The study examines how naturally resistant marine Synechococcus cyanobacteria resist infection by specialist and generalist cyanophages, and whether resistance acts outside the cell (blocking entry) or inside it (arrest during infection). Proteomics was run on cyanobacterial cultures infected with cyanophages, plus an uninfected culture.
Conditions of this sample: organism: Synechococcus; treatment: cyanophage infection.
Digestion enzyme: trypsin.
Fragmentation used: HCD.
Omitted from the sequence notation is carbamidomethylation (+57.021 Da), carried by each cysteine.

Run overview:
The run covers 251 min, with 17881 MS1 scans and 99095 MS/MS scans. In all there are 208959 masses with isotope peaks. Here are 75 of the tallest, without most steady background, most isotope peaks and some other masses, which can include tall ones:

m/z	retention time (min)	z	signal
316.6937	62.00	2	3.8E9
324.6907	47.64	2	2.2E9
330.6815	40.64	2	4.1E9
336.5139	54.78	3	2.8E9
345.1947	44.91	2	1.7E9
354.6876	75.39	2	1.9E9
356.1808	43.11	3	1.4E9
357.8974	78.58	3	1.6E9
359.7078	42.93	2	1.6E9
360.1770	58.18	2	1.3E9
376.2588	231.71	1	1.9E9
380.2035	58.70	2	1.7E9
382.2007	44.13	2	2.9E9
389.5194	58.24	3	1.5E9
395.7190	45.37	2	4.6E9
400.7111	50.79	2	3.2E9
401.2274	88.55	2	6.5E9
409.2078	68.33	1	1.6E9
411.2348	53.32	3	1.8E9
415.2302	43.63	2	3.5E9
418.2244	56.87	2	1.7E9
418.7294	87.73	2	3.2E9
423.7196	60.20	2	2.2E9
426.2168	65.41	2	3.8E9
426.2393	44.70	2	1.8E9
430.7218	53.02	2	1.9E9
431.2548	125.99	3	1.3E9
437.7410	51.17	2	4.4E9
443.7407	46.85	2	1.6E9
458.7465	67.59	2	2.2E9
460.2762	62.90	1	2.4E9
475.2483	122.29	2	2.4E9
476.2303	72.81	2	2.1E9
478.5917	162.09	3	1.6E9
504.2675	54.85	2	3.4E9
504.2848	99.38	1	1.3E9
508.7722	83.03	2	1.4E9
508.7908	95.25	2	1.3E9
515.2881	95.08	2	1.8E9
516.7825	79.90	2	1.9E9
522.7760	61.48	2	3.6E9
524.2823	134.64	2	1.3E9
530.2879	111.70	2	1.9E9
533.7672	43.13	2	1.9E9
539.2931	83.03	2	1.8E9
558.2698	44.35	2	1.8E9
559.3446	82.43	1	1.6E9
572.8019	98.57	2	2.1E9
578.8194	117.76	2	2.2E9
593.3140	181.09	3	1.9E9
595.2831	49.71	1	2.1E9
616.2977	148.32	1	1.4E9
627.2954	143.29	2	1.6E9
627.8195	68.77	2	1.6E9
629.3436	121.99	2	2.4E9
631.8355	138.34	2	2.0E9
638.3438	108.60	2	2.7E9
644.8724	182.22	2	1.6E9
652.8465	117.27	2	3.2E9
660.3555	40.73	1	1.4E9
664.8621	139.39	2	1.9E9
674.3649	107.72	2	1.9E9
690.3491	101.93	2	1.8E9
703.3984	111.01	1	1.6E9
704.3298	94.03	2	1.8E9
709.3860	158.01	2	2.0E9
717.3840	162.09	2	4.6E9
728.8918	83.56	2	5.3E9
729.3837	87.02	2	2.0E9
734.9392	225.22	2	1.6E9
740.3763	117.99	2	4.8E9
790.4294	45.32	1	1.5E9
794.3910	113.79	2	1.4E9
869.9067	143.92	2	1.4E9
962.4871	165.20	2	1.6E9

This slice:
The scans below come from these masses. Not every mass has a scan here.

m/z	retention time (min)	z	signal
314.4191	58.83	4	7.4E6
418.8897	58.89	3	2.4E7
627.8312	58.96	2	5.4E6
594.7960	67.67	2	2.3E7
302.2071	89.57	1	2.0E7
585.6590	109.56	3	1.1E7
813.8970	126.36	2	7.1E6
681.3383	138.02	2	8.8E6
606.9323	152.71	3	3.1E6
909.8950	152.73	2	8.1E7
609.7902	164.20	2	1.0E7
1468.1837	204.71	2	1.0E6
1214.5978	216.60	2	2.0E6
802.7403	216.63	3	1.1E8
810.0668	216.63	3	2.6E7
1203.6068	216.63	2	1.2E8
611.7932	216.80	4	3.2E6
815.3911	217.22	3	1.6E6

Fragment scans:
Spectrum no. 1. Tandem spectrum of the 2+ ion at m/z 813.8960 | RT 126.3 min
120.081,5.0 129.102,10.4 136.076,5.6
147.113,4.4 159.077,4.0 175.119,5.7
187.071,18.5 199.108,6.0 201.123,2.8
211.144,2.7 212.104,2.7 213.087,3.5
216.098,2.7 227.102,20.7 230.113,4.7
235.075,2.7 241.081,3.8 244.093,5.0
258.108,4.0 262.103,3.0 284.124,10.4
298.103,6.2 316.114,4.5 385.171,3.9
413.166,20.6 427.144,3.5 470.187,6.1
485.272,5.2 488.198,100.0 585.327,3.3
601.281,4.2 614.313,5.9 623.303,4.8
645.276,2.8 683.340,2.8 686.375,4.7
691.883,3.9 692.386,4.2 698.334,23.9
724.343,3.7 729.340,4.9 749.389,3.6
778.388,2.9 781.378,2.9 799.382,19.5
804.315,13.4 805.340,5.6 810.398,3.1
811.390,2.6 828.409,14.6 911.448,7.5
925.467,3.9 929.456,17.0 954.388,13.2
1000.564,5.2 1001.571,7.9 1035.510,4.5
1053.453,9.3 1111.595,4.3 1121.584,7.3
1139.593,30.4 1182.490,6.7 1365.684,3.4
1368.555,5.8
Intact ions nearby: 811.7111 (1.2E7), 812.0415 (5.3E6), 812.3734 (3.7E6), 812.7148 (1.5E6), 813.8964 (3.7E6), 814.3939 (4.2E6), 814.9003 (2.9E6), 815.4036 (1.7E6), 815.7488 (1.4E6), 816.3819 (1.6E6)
Ion assignments:
187.071  y2-H2O
199.108  internal TP
201.123  internal VT
211.144  internal PL
216.098  a2
227.102  internal PE
244.093  b2
262.103  y3
284.124  internal PEG
298.103  internal EGE-H2O
316.114  internal EGE
413.166  internal PEGE
470.187  y5-H2O
485.272  b4
488.198  y5
601.281  y6
614.313  b5
623.303  internal PLPEGE
698.334  y7
729.340  b6
781.378  y8-H2O
799.382  y8
810.398  b7-H2O
828.409  b7
911.448  b8-H2O
929.456  b8
1111.595  a10
1121.584  b10-H2O
1139.593  b10
1365.684  b12
Ranked matches: {"NEKLEDVTPLPEGEG": 0.99}

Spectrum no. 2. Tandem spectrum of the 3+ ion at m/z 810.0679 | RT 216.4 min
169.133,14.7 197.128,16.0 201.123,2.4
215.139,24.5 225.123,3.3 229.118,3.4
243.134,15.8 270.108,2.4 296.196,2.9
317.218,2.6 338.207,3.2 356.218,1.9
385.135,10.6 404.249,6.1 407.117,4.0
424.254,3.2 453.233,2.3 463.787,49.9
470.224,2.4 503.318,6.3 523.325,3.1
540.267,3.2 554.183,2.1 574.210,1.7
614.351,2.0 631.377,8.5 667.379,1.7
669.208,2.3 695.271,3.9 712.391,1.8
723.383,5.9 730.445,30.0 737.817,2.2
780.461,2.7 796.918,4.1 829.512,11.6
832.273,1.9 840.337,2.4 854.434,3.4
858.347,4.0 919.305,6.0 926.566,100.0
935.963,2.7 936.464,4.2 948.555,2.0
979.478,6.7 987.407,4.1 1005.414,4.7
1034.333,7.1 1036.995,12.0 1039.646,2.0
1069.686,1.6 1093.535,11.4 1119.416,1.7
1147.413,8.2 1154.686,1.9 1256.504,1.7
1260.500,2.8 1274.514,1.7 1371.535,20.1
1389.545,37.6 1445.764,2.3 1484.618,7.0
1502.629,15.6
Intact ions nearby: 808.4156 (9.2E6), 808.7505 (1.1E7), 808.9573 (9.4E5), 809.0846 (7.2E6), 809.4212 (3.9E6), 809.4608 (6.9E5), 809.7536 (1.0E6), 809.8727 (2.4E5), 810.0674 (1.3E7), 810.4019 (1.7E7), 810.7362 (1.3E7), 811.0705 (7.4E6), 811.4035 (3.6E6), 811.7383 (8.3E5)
Ion assignments:
169.133  internal PV-CO
197.128  internal PV
201.123  internal LD-CO
215.139  a2
225.123  b2-H2O
229.118  internal LD
243.134  b2
270.108  internal PGD
296.196  internal PVV
317.218  y3
338.207  b3-H2O
356.218  b3
385.135  internal PGDD
404.249  y4
424.254  internal PVVQ
453.233  b4-H2O
463.787  y9²⁺
503.318  y5
523.325  internal PVVQV
540.267  b5-H2O
614.351  y6-NH3
631.377  y6
712.391  y14²⁺
730.445  y7
829.512  y8
840.337  b7-H2O
854.434  y16²⁺
858.347  b7
926.566  y9
935.963  y17²⁺
936.464  y17²⁺+i
979.478  y18²⁺
987.407  b8-H2O
1005.414  b8
1036.995  y19²⁺
1039.646  y10
1093.535  y20²⁺
1154.686  y11
1256.504  b11-H2O
1274.514  b11
1371.535  b12-H2O
1389.545  b12
1484.618  b13-H2O
1502.629  b13
Ranked matches: {"ELLDSYDFPGDDIPVVQVSGLK + a sodium ion in place of a proton (+21.982 Da) (site open)": 0.90}

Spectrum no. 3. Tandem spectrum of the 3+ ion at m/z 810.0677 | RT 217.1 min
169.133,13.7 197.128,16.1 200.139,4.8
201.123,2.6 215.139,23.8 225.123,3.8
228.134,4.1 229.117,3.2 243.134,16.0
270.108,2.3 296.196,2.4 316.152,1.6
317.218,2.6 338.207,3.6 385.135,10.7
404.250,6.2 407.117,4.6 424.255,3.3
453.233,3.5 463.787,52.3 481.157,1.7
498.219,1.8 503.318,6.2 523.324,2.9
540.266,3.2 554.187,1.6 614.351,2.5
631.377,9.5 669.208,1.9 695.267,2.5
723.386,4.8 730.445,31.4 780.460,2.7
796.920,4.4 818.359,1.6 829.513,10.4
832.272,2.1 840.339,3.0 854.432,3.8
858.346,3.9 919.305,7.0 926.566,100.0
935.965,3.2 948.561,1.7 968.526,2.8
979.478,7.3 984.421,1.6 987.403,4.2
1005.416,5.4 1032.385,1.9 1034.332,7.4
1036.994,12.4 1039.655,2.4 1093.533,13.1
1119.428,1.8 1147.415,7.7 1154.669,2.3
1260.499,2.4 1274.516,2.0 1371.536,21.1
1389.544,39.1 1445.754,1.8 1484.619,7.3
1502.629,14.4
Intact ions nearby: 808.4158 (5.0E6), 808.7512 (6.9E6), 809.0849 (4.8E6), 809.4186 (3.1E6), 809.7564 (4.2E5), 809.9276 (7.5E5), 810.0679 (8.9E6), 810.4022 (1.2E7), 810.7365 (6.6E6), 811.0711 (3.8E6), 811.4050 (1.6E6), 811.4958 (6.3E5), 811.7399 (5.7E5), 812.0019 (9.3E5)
The same precursor as scan 2. The peaks in common include that scan's y9²⁺, y10, y11, y16²⁺, y17²⁺, y18²⁺, y19²⁺ and y20²⁺.
Ion assignments:
169.133  internal PV-CO
197.128  internal PV
200.139  internal VQ-CO
201.123  internal LD-CO
215.139  a2
225.123  b2-H2O
228.134  internal VQ
229.117  internal LD
243.134  b2
270.108  internal PGD
296.196  internal PVV
316.152  internal LDS
317.218  y3
338.207  b3-H2O
385.135  internal PGDD
404.250  y4
424.255  internal PVVQ
453.233  b4-H2O
463.787  y9²⁺
498.219  internal PGDDI
503.318  y5
523.324  internal PVVQV
540.266  b5-H2O
614.351  y6-NH3
631.377  y6
730.445  y7
829.513  y8
840.339  b7-H2O
854.432  y16²⁺
858.346  b7
926.566  y9
935.965  y17²⁺
979.478  y18²⁺
987.403  b8-H2O
1005.416  b8
1036.994  y19²⁺
1039.655  y10
1093.533  y20²⁺
1154.669  y11
1274.516  b11
1371.536  b12-H2O
1389.544  b12
1484.619  b13-H2O
1502.629  b13
Ranked matches: {"ELLDSYDFPGDDIPVVQVSGLK with a sodium ion in place of a proton (+21.982 Da); the site is not settled": 0.90}

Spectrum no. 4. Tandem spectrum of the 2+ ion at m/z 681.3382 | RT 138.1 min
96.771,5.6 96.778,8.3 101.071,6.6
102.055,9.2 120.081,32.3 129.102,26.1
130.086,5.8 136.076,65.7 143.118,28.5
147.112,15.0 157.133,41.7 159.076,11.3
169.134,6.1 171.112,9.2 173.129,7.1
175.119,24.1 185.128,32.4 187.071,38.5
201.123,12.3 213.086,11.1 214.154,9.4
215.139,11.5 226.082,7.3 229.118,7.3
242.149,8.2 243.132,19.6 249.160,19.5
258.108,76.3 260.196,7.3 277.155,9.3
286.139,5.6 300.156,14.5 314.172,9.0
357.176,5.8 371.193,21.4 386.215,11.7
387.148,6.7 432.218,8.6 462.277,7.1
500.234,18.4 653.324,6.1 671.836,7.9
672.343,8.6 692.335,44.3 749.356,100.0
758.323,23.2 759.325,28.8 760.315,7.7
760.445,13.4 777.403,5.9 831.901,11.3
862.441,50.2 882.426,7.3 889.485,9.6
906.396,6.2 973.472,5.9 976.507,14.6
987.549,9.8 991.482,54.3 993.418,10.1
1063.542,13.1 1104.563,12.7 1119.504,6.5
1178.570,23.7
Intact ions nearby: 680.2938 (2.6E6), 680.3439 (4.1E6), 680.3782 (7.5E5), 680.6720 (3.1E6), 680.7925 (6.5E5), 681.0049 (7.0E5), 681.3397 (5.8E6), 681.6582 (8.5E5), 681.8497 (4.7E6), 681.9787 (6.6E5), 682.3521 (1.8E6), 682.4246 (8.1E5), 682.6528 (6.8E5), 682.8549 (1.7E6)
Ion assignments:
102.055  immonium E
136.076  immonium Y
143.118  internal LG-CO
157.133  internal AL-CO
159.076  a2
171.112  internal LG
175.119  y1
185.128  internal AL
187.071  b2
215.139  internal LE-CO
243.132  internal LE
258.108  b3
300.156  internal ELG
314.172  internal ALE
371.193  b4
432.218  y4
500.234  b5
692.335  y6
749.356  y7
862.441  y8
973.472  y9-H2O
991.482  y9
1104.563  y10
Ranked matches: {"DAALELGPYGAER": 0.99}

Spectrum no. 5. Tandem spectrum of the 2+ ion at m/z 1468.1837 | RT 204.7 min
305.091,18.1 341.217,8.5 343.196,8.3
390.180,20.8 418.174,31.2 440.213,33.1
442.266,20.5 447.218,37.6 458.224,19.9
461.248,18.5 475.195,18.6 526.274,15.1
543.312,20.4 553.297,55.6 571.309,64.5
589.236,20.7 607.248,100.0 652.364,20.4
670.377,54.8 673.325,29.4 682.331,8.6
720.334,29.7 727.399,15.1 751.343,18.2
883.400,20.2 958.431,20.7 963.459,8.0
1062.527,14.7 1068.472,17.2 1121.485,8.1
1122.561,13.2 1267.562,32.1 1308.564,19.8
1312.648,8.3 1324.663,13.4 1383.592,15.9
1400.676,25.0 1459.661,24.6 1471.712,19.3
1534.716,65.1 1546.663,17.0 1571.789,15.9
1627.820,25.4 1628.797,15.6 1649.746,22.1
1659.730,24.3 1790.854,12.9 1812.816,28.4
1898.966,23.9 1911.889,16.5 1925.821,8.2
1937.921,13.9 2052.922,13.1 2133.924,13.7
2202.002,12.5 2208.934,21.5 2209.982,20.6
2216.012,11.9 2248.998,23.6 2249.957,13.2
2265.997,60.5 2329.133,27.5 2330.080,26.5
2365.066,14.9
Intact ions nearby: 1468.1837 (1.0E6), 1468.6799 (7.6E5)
Ion assignments:
305.091  internal CSG
341.217  internal AGLV
343.196  internal TAGL
418.174  internal ICSG
440.213  b5-H2O
447.218  y5
458.224  b5
543.312  a6
553.297  b6-H2O
571.309  b6
589.236  y6-H2O
607.248  y6
652.364  b7-H2O
670.377  b7
720.334  y7
727.399  b8
883.400  y8
1308.564  y11
1324.663  b14
1459.661  precursor-NH3²⁺
1471.712  b15
1627.820  b17
1790.854  b18
1925.821  y17
1937.921  b19
2052.922  b20
2208.934  y20
2216.012  b21
2265.997  y21
2329.133  b22
2365.066  y22
Ranked matches: {"EVTAGLVGPDAGKEM[Oxidation]GVYFDYICSGLGN": 0.99}

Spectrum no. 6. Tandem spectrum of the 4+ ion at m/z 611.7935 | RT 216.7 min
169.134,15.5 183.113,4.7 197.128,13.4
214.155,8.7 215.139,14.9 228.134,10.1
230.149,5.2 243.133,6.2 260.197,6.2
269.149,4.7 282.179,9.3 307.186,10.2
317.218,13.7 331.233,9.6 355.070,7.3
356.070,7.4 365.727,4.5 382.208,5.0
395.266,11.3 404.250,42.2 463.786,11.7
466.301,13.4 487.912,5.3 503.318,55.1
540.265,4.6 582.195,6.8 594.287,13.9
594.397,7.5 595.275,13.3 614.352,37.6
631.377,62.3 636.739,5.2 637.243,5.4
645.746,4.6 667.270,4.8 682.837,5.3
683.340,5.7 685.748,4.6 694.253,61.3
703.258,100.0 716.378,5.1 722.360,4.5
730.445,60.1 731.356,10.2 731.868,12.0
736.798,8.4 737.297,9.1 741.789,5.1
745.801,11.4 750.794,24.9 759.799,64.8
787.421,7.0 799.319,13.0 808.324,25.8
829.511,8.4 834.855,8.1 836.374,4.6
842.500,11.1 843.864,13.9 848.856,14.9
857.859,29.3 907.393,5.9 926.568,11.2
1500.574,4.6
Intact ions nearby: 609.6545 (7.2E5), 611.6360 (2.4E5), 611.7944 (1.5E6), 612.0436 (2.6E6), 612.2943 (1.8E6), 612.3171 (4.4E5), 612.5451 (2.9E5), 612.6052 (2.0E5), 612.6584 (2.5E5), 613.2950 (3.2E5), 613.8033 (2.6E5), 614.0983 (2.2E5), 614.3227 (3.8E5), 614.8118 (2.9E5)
Compared with scan 2, the neutral mass is about 15.96 Da heavier. Recurring here: that scan's y3, y4, y5, y6, y7, y8, y9 and y9²⁺.
Ion assignments:
215.139  a2
243.133  b2
260.197  y2
307.186  y6-H2O²⁺
317.218  y3
365.727  y7²⁺
404.250  y4
463.786  y9²⁺
503.318  y5
540.265  b5-H2O
614.352  y6-NH3
631.377  y6
682.837  y13²⁺
683.340  y13²⁺+i
722.360  y14-H2O²⁺
730.445  y7
829.511  y8
836.374  b7
926.568  y9
1500.574  b13-H2O
Ranked matches: {"ELLDSYDFPGDDIPVVQVSGLK + a calcium ion in place of two protons (+37.947 Da) (site open)": 0.90}

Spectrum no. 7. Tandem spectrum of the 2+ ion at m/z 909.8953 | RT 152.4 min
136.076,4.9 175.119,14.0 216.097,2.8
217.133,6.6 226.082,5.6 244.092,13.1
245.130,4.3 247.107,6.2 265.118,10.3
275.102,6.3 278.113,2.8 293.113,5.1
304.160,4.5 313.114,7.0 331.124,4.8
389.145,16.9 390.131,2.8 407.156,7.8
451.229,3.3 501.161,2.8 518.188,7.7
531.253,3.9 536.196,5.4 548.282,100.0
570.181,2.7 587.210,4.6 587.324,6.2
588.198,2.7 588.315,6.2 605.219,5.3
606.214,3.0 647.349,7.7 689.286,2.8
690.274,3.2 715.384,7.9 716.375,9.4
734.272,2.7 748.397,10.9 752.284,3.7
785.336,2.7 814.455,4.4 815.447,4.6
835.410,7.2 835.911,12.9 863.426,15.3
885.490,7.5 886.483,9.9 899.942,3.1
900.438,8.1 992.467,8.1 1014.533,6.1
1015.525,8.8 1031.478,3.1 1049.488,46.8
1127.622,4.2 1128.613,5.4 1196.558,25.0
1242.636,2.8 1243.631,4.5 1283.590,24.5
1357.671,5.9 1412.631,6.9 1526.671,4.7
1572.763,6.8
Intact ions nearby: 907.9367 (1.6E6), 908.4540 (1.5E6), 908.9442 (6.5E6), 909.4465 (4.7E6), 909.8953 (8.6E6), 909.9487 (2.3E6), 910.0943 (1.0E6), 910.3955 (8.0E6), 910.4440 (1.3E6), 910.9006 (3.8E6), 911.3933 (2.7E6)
Ion assignments:
136.076  immonium Y
175.119  y1
216.097  internal NE-CO
217.133  internal PF-CO
226.082  internal NE-H2O
244.092  internal NE
245.130  internal PF
265.118  a2
275.102  b2-H2O
278.113  internal YN
293.113  b2
304.160  y2
313.114  internal NES-H2O
331.124  internal NES
389.145  b3-H2O
390.131  b3-NH3
407.156  b3
451.229  y3
518.188  b4-H2O
531.253  y4-NH3
536.196  b4
548.282  y4
605.219  b5-H2O
647.349  y5
748.397  y6
752.284  b6-H2O
863.426  y7
992.467  y8
1031.478  y9-H2O
1049.488  y9
1196.558  y10
1283.590  y11
1412.631  y12
1526.671  y13
Ranked matches: {"EYNESFGEDTVPFER": 0.99}

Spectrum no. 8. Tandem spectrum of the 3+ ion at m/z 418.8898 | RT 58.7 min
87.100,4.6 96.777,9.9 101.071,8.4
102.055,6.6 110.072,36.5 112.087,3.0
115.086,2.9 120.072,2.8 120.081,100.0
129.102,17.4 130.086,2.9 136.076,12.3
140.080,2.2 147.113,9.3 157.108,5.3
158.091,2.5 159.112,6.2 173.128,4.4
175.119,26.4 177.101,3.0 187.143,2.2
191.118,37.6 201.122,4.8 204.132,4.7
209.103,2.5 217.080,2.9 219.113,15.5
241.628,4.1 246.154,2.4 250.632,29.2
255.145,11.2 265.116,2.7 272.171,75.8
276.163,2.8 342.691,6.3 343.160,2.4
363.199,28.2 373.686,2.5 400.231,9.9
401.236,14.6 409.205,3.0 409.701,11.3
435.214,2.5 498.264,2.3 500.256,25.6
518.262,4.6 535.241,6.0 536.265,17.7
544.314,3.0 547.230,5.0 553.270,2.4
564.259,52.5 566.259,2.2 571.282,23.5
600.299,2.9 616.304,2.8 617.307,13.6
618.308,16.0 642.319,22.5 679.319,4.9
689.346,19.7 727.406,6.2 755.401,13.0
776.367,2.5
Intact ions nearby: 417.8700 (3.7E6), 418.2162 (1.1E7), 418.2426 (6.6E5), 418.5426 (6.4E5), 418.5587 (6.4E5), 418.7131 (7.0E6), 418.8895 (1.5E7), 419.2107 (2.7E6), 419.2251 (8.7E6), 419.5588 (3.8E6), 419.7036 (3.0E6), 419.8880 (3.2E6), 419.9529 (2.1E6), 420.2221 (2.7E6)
Ion assignments:
102.055  immonium E
110.072  immonium H
112.087  immonium R-NH3
157.108  y1-H2O
158.091  y1-NH3
175.119  y1
241.628  y4-H2O²⁺
250.632  y4²⁺
276.163  y2
342.691  y6²⁺
363.199  y3
500.256  y4
553.270  b5-H2O
571.282  b5
642.319  b6
727.406  a7
755.401  b7
Ranked matches: {"ARVEDALHSTR": 0.99}

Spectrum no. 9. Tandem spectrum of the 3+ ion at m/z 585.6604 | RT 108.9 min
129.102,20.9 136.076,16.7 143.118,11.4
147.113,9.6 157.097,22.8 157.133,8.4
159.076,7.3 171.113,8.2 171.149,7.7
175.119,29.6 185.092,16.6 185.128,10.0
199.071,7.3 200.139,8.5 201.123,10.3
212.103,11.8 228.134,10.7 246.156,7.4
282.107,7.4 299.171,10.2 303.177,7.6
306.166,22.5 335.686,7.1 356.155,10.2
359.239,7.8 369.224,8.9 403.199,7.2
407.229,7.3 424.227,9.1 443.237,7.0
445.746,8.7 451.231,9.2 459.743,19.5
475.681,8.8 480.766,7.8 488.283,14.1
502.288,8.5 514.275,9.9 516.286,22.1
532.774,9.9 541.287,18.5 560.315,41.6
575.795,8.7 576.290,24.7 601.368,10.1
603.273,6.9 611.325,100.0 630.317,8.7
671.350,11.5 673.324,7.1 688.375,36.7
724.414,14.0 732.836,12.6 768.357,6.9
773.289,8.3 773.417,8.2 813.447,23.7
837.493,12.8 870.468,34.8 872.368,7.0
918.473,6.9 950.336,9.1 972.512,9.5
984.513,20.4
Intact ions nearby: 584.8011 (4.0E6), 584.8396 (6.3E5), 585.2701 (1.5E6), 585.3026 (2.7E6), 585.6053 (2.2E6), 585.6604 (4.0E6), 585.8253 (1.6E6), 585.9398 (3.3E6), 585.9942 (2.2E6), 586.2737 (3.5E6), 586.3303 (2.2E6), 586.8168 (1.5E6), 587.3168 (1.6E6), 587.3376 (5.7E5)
Ion assignments:
175.119  y1
299.171  internal NLA
306.166  y6²⁺
424.227  b7²⁺
443.237  y4
451.231  b8-NH3²⁺
459.743  b8²⁺
514.275  y5
516.286  b9²⁺
611.325  y6
724.414  y7
837.493  y8
918.473  b8
Ranked matches: {"HKQEPNLALLPAGNPR": 0.90}

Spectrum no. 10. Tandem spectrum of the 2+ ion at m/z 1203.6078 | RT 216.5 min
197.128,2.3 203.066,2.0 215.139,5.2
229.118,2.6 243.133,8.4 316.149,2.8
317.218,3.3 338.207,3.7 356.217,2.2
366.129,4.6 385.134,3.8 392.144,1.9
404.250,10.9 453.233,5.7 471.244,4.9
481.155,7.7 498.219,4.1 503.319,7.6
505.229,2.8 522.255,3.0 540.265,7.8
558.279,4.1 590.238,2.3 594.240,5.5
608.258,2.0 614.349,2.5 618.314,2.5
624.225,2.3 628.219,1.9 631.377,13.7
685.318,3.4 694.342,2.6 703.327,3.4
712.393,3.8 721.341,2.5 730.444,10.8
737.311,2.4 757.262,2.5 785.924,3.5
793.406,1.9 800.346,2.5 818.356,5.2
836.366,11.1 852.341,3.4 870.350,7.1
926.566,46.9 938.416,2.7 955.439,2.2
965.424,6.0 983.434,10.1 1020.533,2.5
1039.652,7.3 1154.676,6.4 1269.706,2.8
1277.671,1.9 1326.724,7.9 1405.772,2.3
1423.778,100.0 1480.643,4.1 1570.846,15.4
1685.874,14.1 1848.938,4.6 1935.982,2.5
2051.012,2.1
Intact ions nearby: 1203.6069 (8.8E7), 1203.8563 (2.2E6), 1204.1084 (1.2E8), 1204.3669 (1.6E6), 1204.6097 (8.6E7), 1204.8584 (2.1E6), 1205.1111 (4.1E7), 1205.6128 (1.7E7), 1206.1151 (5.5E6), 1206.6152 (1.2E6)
Against scan 3, the neutral mass is about 21.98 Da lighter. Recurring here: scan 3's y3, y4, y5, y6, y7, y9, y10 and y11. Shifted by that mass: scan 3's b7 to 836.366, b8 to 983.434, b13 to 1480.643.
Ion assignments:
197.128  internal PV
203.066  internal DS
215.139  a2
229.118  internal LD
243.133  b2
316.149  internal LDS
317.218  y3
338.207  b3-H2O
356.217  b3
366.129  internal DSY
385.134  internal PGDD
404.250  y4
453.233  b4-H2O
471.244  b4
481.155  internal DSYD
498.219  internal PGDDI
503.319  y5
540.265  b5-H2O
558.279  b5
614.349  y6-NH3
631.377  y6
703.327  b6-H2O
712.393  y14²⁺
721.341  b6
730.444  y7
785.924  y15²⁺
818.356  b7-H2O
836.366  b7
926.566  y9
955.439  a8
965.424  b8-H2O
983.434  b8
1039.652  y10
1154.676  y11
1269.706  y12
1326.724  y13
1405.772  y14-H2O
1423.778  y14
1480.643  b13
1570.846  y15
1685.874  y16
1848.938  y17
1935.982  y18
2051.012  y19
Ranked matches: {"ELLDSYDFPGDDIPVVQVSGLK": 0.99}

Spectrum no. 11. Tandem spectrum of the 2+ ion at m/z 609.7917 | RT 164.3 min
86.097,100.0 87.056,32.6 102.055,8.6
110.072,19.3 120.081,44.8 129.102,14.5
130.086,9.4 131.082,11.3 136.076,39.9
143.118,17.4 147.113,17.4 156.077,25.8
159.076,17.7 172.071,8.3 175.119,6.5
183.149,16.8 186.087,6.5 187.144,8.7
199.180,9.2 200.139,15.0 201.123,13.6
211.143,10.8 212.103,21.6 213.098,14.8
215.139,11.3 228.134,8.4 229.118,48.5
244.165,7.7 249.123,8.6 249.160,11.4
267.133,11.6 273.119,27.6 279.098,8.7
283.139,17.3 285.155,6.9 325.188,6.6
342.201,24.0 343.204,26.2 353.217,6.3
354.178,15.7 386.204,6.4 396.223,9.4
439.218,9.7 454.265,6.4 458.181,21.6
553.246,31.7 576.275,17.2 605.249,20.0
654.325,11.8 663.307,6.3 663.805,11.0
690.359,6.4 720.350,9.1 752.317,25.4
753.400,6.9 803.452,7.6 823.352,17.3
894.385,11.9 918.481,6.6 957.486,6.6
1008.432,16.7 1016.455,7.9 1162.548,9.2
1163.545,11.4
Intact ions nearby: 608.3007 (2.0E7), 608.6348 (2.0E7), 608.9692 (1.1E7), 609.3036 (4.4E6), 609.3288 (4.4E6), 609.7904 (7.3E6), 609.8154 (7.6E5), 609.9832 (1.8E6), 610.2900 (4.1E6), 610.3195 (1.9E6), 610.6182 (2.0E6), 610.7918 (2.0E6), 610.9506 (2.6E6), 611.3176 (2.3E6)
Ion assignments:
86.097  immonium L/I
87.056  immonium N
110.072  immonium H
120.081  immonium F
156.077  y1
183.149  a2
211.143  b2
213.098  y2
283.139  internal PNA
325.188  b3
354.178  internal PNAA
396.223  b4
458.181  y5
553.246  y11²⁺
605.249  y6
752.317  y7
823.352  y8
894.385  y9
1008.432  y10
Ranked matches: {"LPNAAFFGGMGH": 0.99}

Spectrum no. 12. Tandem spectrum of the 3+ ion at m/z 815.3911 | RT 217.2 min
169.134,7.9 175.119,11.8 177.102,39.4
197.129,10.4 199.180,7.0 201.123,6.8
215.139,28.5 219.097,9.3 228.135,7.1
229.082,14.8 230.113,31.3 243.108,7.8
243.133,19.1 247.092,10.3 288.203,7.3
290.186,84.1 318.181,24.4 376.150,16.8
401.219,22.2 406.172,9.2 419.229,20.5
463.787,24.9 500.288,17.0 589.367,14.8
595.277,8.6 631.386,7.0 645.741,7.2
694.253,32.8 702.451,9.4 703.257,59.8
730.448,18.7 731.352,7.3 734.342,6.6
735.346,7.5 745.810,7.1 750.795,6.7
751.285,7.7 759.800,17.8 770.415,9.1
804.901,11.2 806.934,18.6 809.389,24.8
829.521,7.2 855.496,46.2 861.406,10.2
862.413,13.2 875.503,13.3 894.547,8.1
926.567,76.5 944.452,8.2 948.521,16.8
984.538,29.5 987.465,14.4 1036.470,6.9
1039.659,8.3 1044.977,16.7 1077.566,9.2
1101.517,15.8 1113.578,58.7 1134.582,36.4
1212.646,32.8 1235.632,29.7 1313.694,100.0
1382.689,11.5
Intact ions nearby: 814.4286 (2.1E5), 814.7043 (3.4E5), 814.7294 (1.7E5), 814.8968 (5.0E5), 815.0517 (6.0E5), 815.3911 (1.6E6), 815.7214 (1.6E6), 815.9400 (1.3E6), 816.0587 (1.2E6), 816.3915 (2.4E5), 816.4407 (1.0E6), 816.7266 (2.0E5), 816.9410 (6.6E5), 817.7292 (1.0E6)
Ion assignments:
215.139  a2
243.133  b2
463.787  y9²⁺
631.386  y6
730.448  y7
804.901  y15²⁺
809.389  precursor-H2O³⁺
829.521  y8
862.413  y16²⁺
926.567  y9
987.465  y18²⁺
1036.470  y19-NH3²⁺
1039.659  y10
1044.977  y19²⁺
1101.517  y20²⁺
Ranked matches: {"ELLDSYDFPGDDIPVVQVSGLK with a calcium ion in place of two protons (+37.947 Da) (unlocalised)": 0.40, "something else": 0.60}

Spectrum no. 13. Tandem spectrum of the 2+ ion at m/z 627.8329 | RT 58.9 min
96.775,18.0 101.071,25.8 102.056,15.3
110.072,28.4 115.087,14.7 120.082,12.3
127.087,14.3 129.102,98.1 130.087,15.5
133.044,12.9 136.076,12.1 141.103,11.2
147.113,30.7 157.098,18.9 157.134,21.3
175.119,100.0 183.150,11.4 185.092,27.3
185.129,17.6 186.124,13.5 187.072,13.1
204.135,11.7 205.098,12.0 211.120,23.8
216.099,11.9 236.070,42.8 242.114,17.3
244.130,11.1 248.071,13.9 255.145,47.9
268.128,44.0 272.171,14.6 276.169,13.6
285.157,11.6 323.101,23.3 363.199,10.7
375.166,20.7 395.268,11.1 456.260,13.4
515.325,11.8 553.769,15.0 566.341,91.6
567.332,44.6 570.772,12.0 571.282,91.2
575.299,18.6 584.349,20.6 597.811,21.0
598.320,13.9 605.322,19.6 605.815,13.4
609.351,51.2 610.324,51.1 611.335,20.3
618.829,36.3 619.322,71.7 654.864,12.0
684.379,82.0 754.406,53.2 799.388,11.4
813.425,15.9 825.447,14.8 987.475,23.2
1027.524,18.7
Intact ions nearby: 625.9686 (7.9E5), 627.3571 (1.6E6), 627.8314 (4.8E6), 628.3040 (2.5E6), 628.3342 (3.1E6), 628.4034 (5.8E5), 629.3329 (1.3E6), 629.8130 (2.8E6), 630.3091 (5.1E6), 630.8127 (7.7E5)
Same neutral mass as scan 8, in a different charge state and at about the same time. Shared peaks include scan 8's b5, y1, y2 and y3.
Ion assignments:
102.056  immonium E
110.072  immonium H
175.119  y1
211.120  b2-NH3
276.169  y2
363.199  y3
456.260  b4
571.282  b5
618.829  precursor-H2O²⁺
619.322  precursor-NH3²⁺
684.379  y6
1027.524  y9
Ranked matches: {"ARVEDALHSTR": 0.99}

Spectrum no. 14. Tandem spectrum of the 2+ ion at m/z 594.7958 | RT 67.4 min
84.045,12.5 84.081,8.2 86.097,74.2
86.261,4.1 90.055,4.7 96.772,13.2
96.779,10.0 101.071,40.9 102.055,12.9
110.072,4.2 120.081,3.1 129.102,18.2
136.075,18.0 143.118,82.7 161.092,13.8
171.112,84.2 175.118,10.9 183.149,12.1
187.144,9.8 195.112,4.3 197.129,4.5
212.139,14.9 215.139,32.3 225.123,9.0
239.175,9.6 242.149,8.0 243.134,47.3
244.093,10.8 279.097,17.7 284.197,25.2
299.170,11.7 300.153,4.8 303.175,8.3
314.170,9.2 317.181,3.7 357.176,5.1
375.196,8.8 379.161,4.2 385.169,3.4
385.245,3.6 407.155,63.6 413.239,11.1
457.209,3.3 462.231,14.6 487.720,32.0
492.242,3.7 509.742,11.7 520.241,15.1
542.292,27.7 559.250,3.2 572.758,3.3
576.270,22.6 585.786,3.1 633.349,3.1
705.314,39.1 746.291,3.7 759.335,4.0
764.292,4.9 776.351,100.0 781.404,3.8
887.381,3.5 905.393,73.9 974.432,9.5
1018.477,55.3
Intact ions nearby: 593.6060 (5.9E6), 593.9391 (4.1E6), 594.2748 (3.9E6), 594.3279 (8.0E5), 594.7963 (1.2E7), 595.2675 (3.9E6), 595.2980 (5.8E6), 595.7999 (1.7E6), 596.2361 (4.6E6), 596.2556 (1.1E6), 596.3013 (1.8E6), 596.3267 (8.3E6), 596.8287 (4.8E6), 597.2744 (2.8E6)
Ion assignments:
84.045  immonium E-H2O
86.097  immonium L/I
102.055  immonium E
143.118  a2
171.112  b2
175.118  y1
215.139  internal LE-CO
225.123  internal LE-H2O
243.134  internal LE
244.093  internal EN
284.197  b3
314.170  internal LEA
375.196  y3
385.245  a4
413.239  b4
462.231  y4
509.742  y9²⁺
559.250  y5-NH3
576.270  y5
585.786  precursor-H2O²⁺
705.314  y6
776.351  y7
887.381  y8-H2O
905.393  y8
1018.477  y9
Ranked matches: {"AVLEAENSAER": 0.99}

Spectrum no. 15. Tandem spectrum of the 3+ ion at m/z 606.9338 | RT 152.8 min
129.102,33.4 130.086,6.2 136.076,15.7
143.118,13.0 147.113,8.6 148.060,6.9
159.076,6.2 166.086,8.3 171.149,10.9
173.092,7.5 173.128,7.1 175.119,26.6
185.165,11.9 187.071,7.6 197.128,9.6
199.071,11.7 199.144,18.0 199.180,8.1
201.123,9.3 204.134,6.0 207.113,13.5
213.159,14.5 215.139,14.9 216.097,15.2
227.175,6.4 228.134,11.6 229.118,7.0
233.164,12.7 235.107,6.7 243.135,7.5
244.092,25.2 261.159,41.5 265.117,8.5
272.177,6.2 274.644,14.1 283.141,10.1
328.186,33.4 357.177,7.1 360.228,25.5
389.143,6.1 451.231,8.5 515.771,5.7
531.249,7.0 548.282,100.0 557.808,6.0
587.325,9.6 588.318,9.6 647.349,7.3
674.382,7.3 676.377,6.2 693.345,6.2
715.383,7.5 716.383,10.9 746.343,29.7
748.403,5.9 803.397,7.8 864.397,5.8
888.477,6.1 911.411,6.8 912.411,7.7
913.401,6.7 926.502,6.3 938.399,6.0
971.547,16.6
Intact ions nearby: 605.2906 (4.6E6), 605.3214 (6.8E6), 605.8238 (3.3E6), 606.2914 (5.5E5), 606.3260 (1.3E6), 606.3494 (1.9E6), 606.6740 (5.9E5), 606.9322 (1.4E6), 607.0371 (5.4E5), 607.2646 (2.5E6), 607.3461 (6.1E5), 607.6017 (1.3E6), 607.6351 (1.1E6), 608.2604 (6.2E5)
Same neutral mass as scan 7, in a different charge state and at about the same time. Shared peaks include scan 7's y1, y3, y4, y5 and y6.
Ion assignments:
136.076  immonium Y
175.119  y1
265.117  a2
274.644  y4²⁺
389.143  b3-H2O
451.231  y3
531.249  y4-NH3
548.282  y4
647.349  y5
748.403  y6
Ranked matches: {"EYNESFGEDTVPFER": 0.90}

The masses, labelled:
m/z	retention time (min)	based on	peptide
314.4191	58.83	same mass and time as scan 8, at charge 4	ARVEDALHSTR
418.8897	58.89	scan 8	ARVEDALHSTR
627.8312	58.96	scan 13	ARVEDALHSTR
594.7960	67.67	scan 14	AVLEAENSAER
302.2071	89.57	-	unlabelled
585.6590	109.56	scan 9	HKQEPNLALLPAGNPR
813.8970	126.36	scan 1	NEKLEDVTPLPEGEG
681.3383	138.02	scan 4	DAALELGPYGAER
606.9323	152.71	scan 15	EYNESFGEDTVPFER
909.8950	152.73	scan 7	EYNESFGEDTVPFER
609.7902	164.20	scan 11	LPNAAFFGGMGH
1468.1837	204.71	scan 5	EVTAGLVGPDAGKEM[Oxidation]GVYFDYICSGLGN
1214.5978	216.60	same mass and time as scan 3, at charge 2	ELLDSYDFPGDDIPVVQVSGLK and a sodium ion in place of a proton (+21.982 Da), position not fixed by the fragments
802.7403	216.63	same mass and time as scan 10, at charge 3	ELLDSYDFPGDDIPVVQVSGLK
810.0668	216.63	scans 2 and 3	ELLDSYDFPGDDIPVVQVSGLK with a sodium ion in place of a proton (+21.982 Da); the site is not settled
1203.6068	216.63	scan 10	ELLDSYDFPGDDIPVVQVSGLK
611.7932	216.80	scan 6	ELLDSYDFPGDDIPVVQVSGLK plus a calcium ion in place of two protons (+37.947 Da), site not determined
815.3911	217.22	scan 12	ELLDSYDFPGDDIPVVQVSGLK and a calcium ion in place of two protons (+37.947 Da), position not fixed by the fragments (only a guess)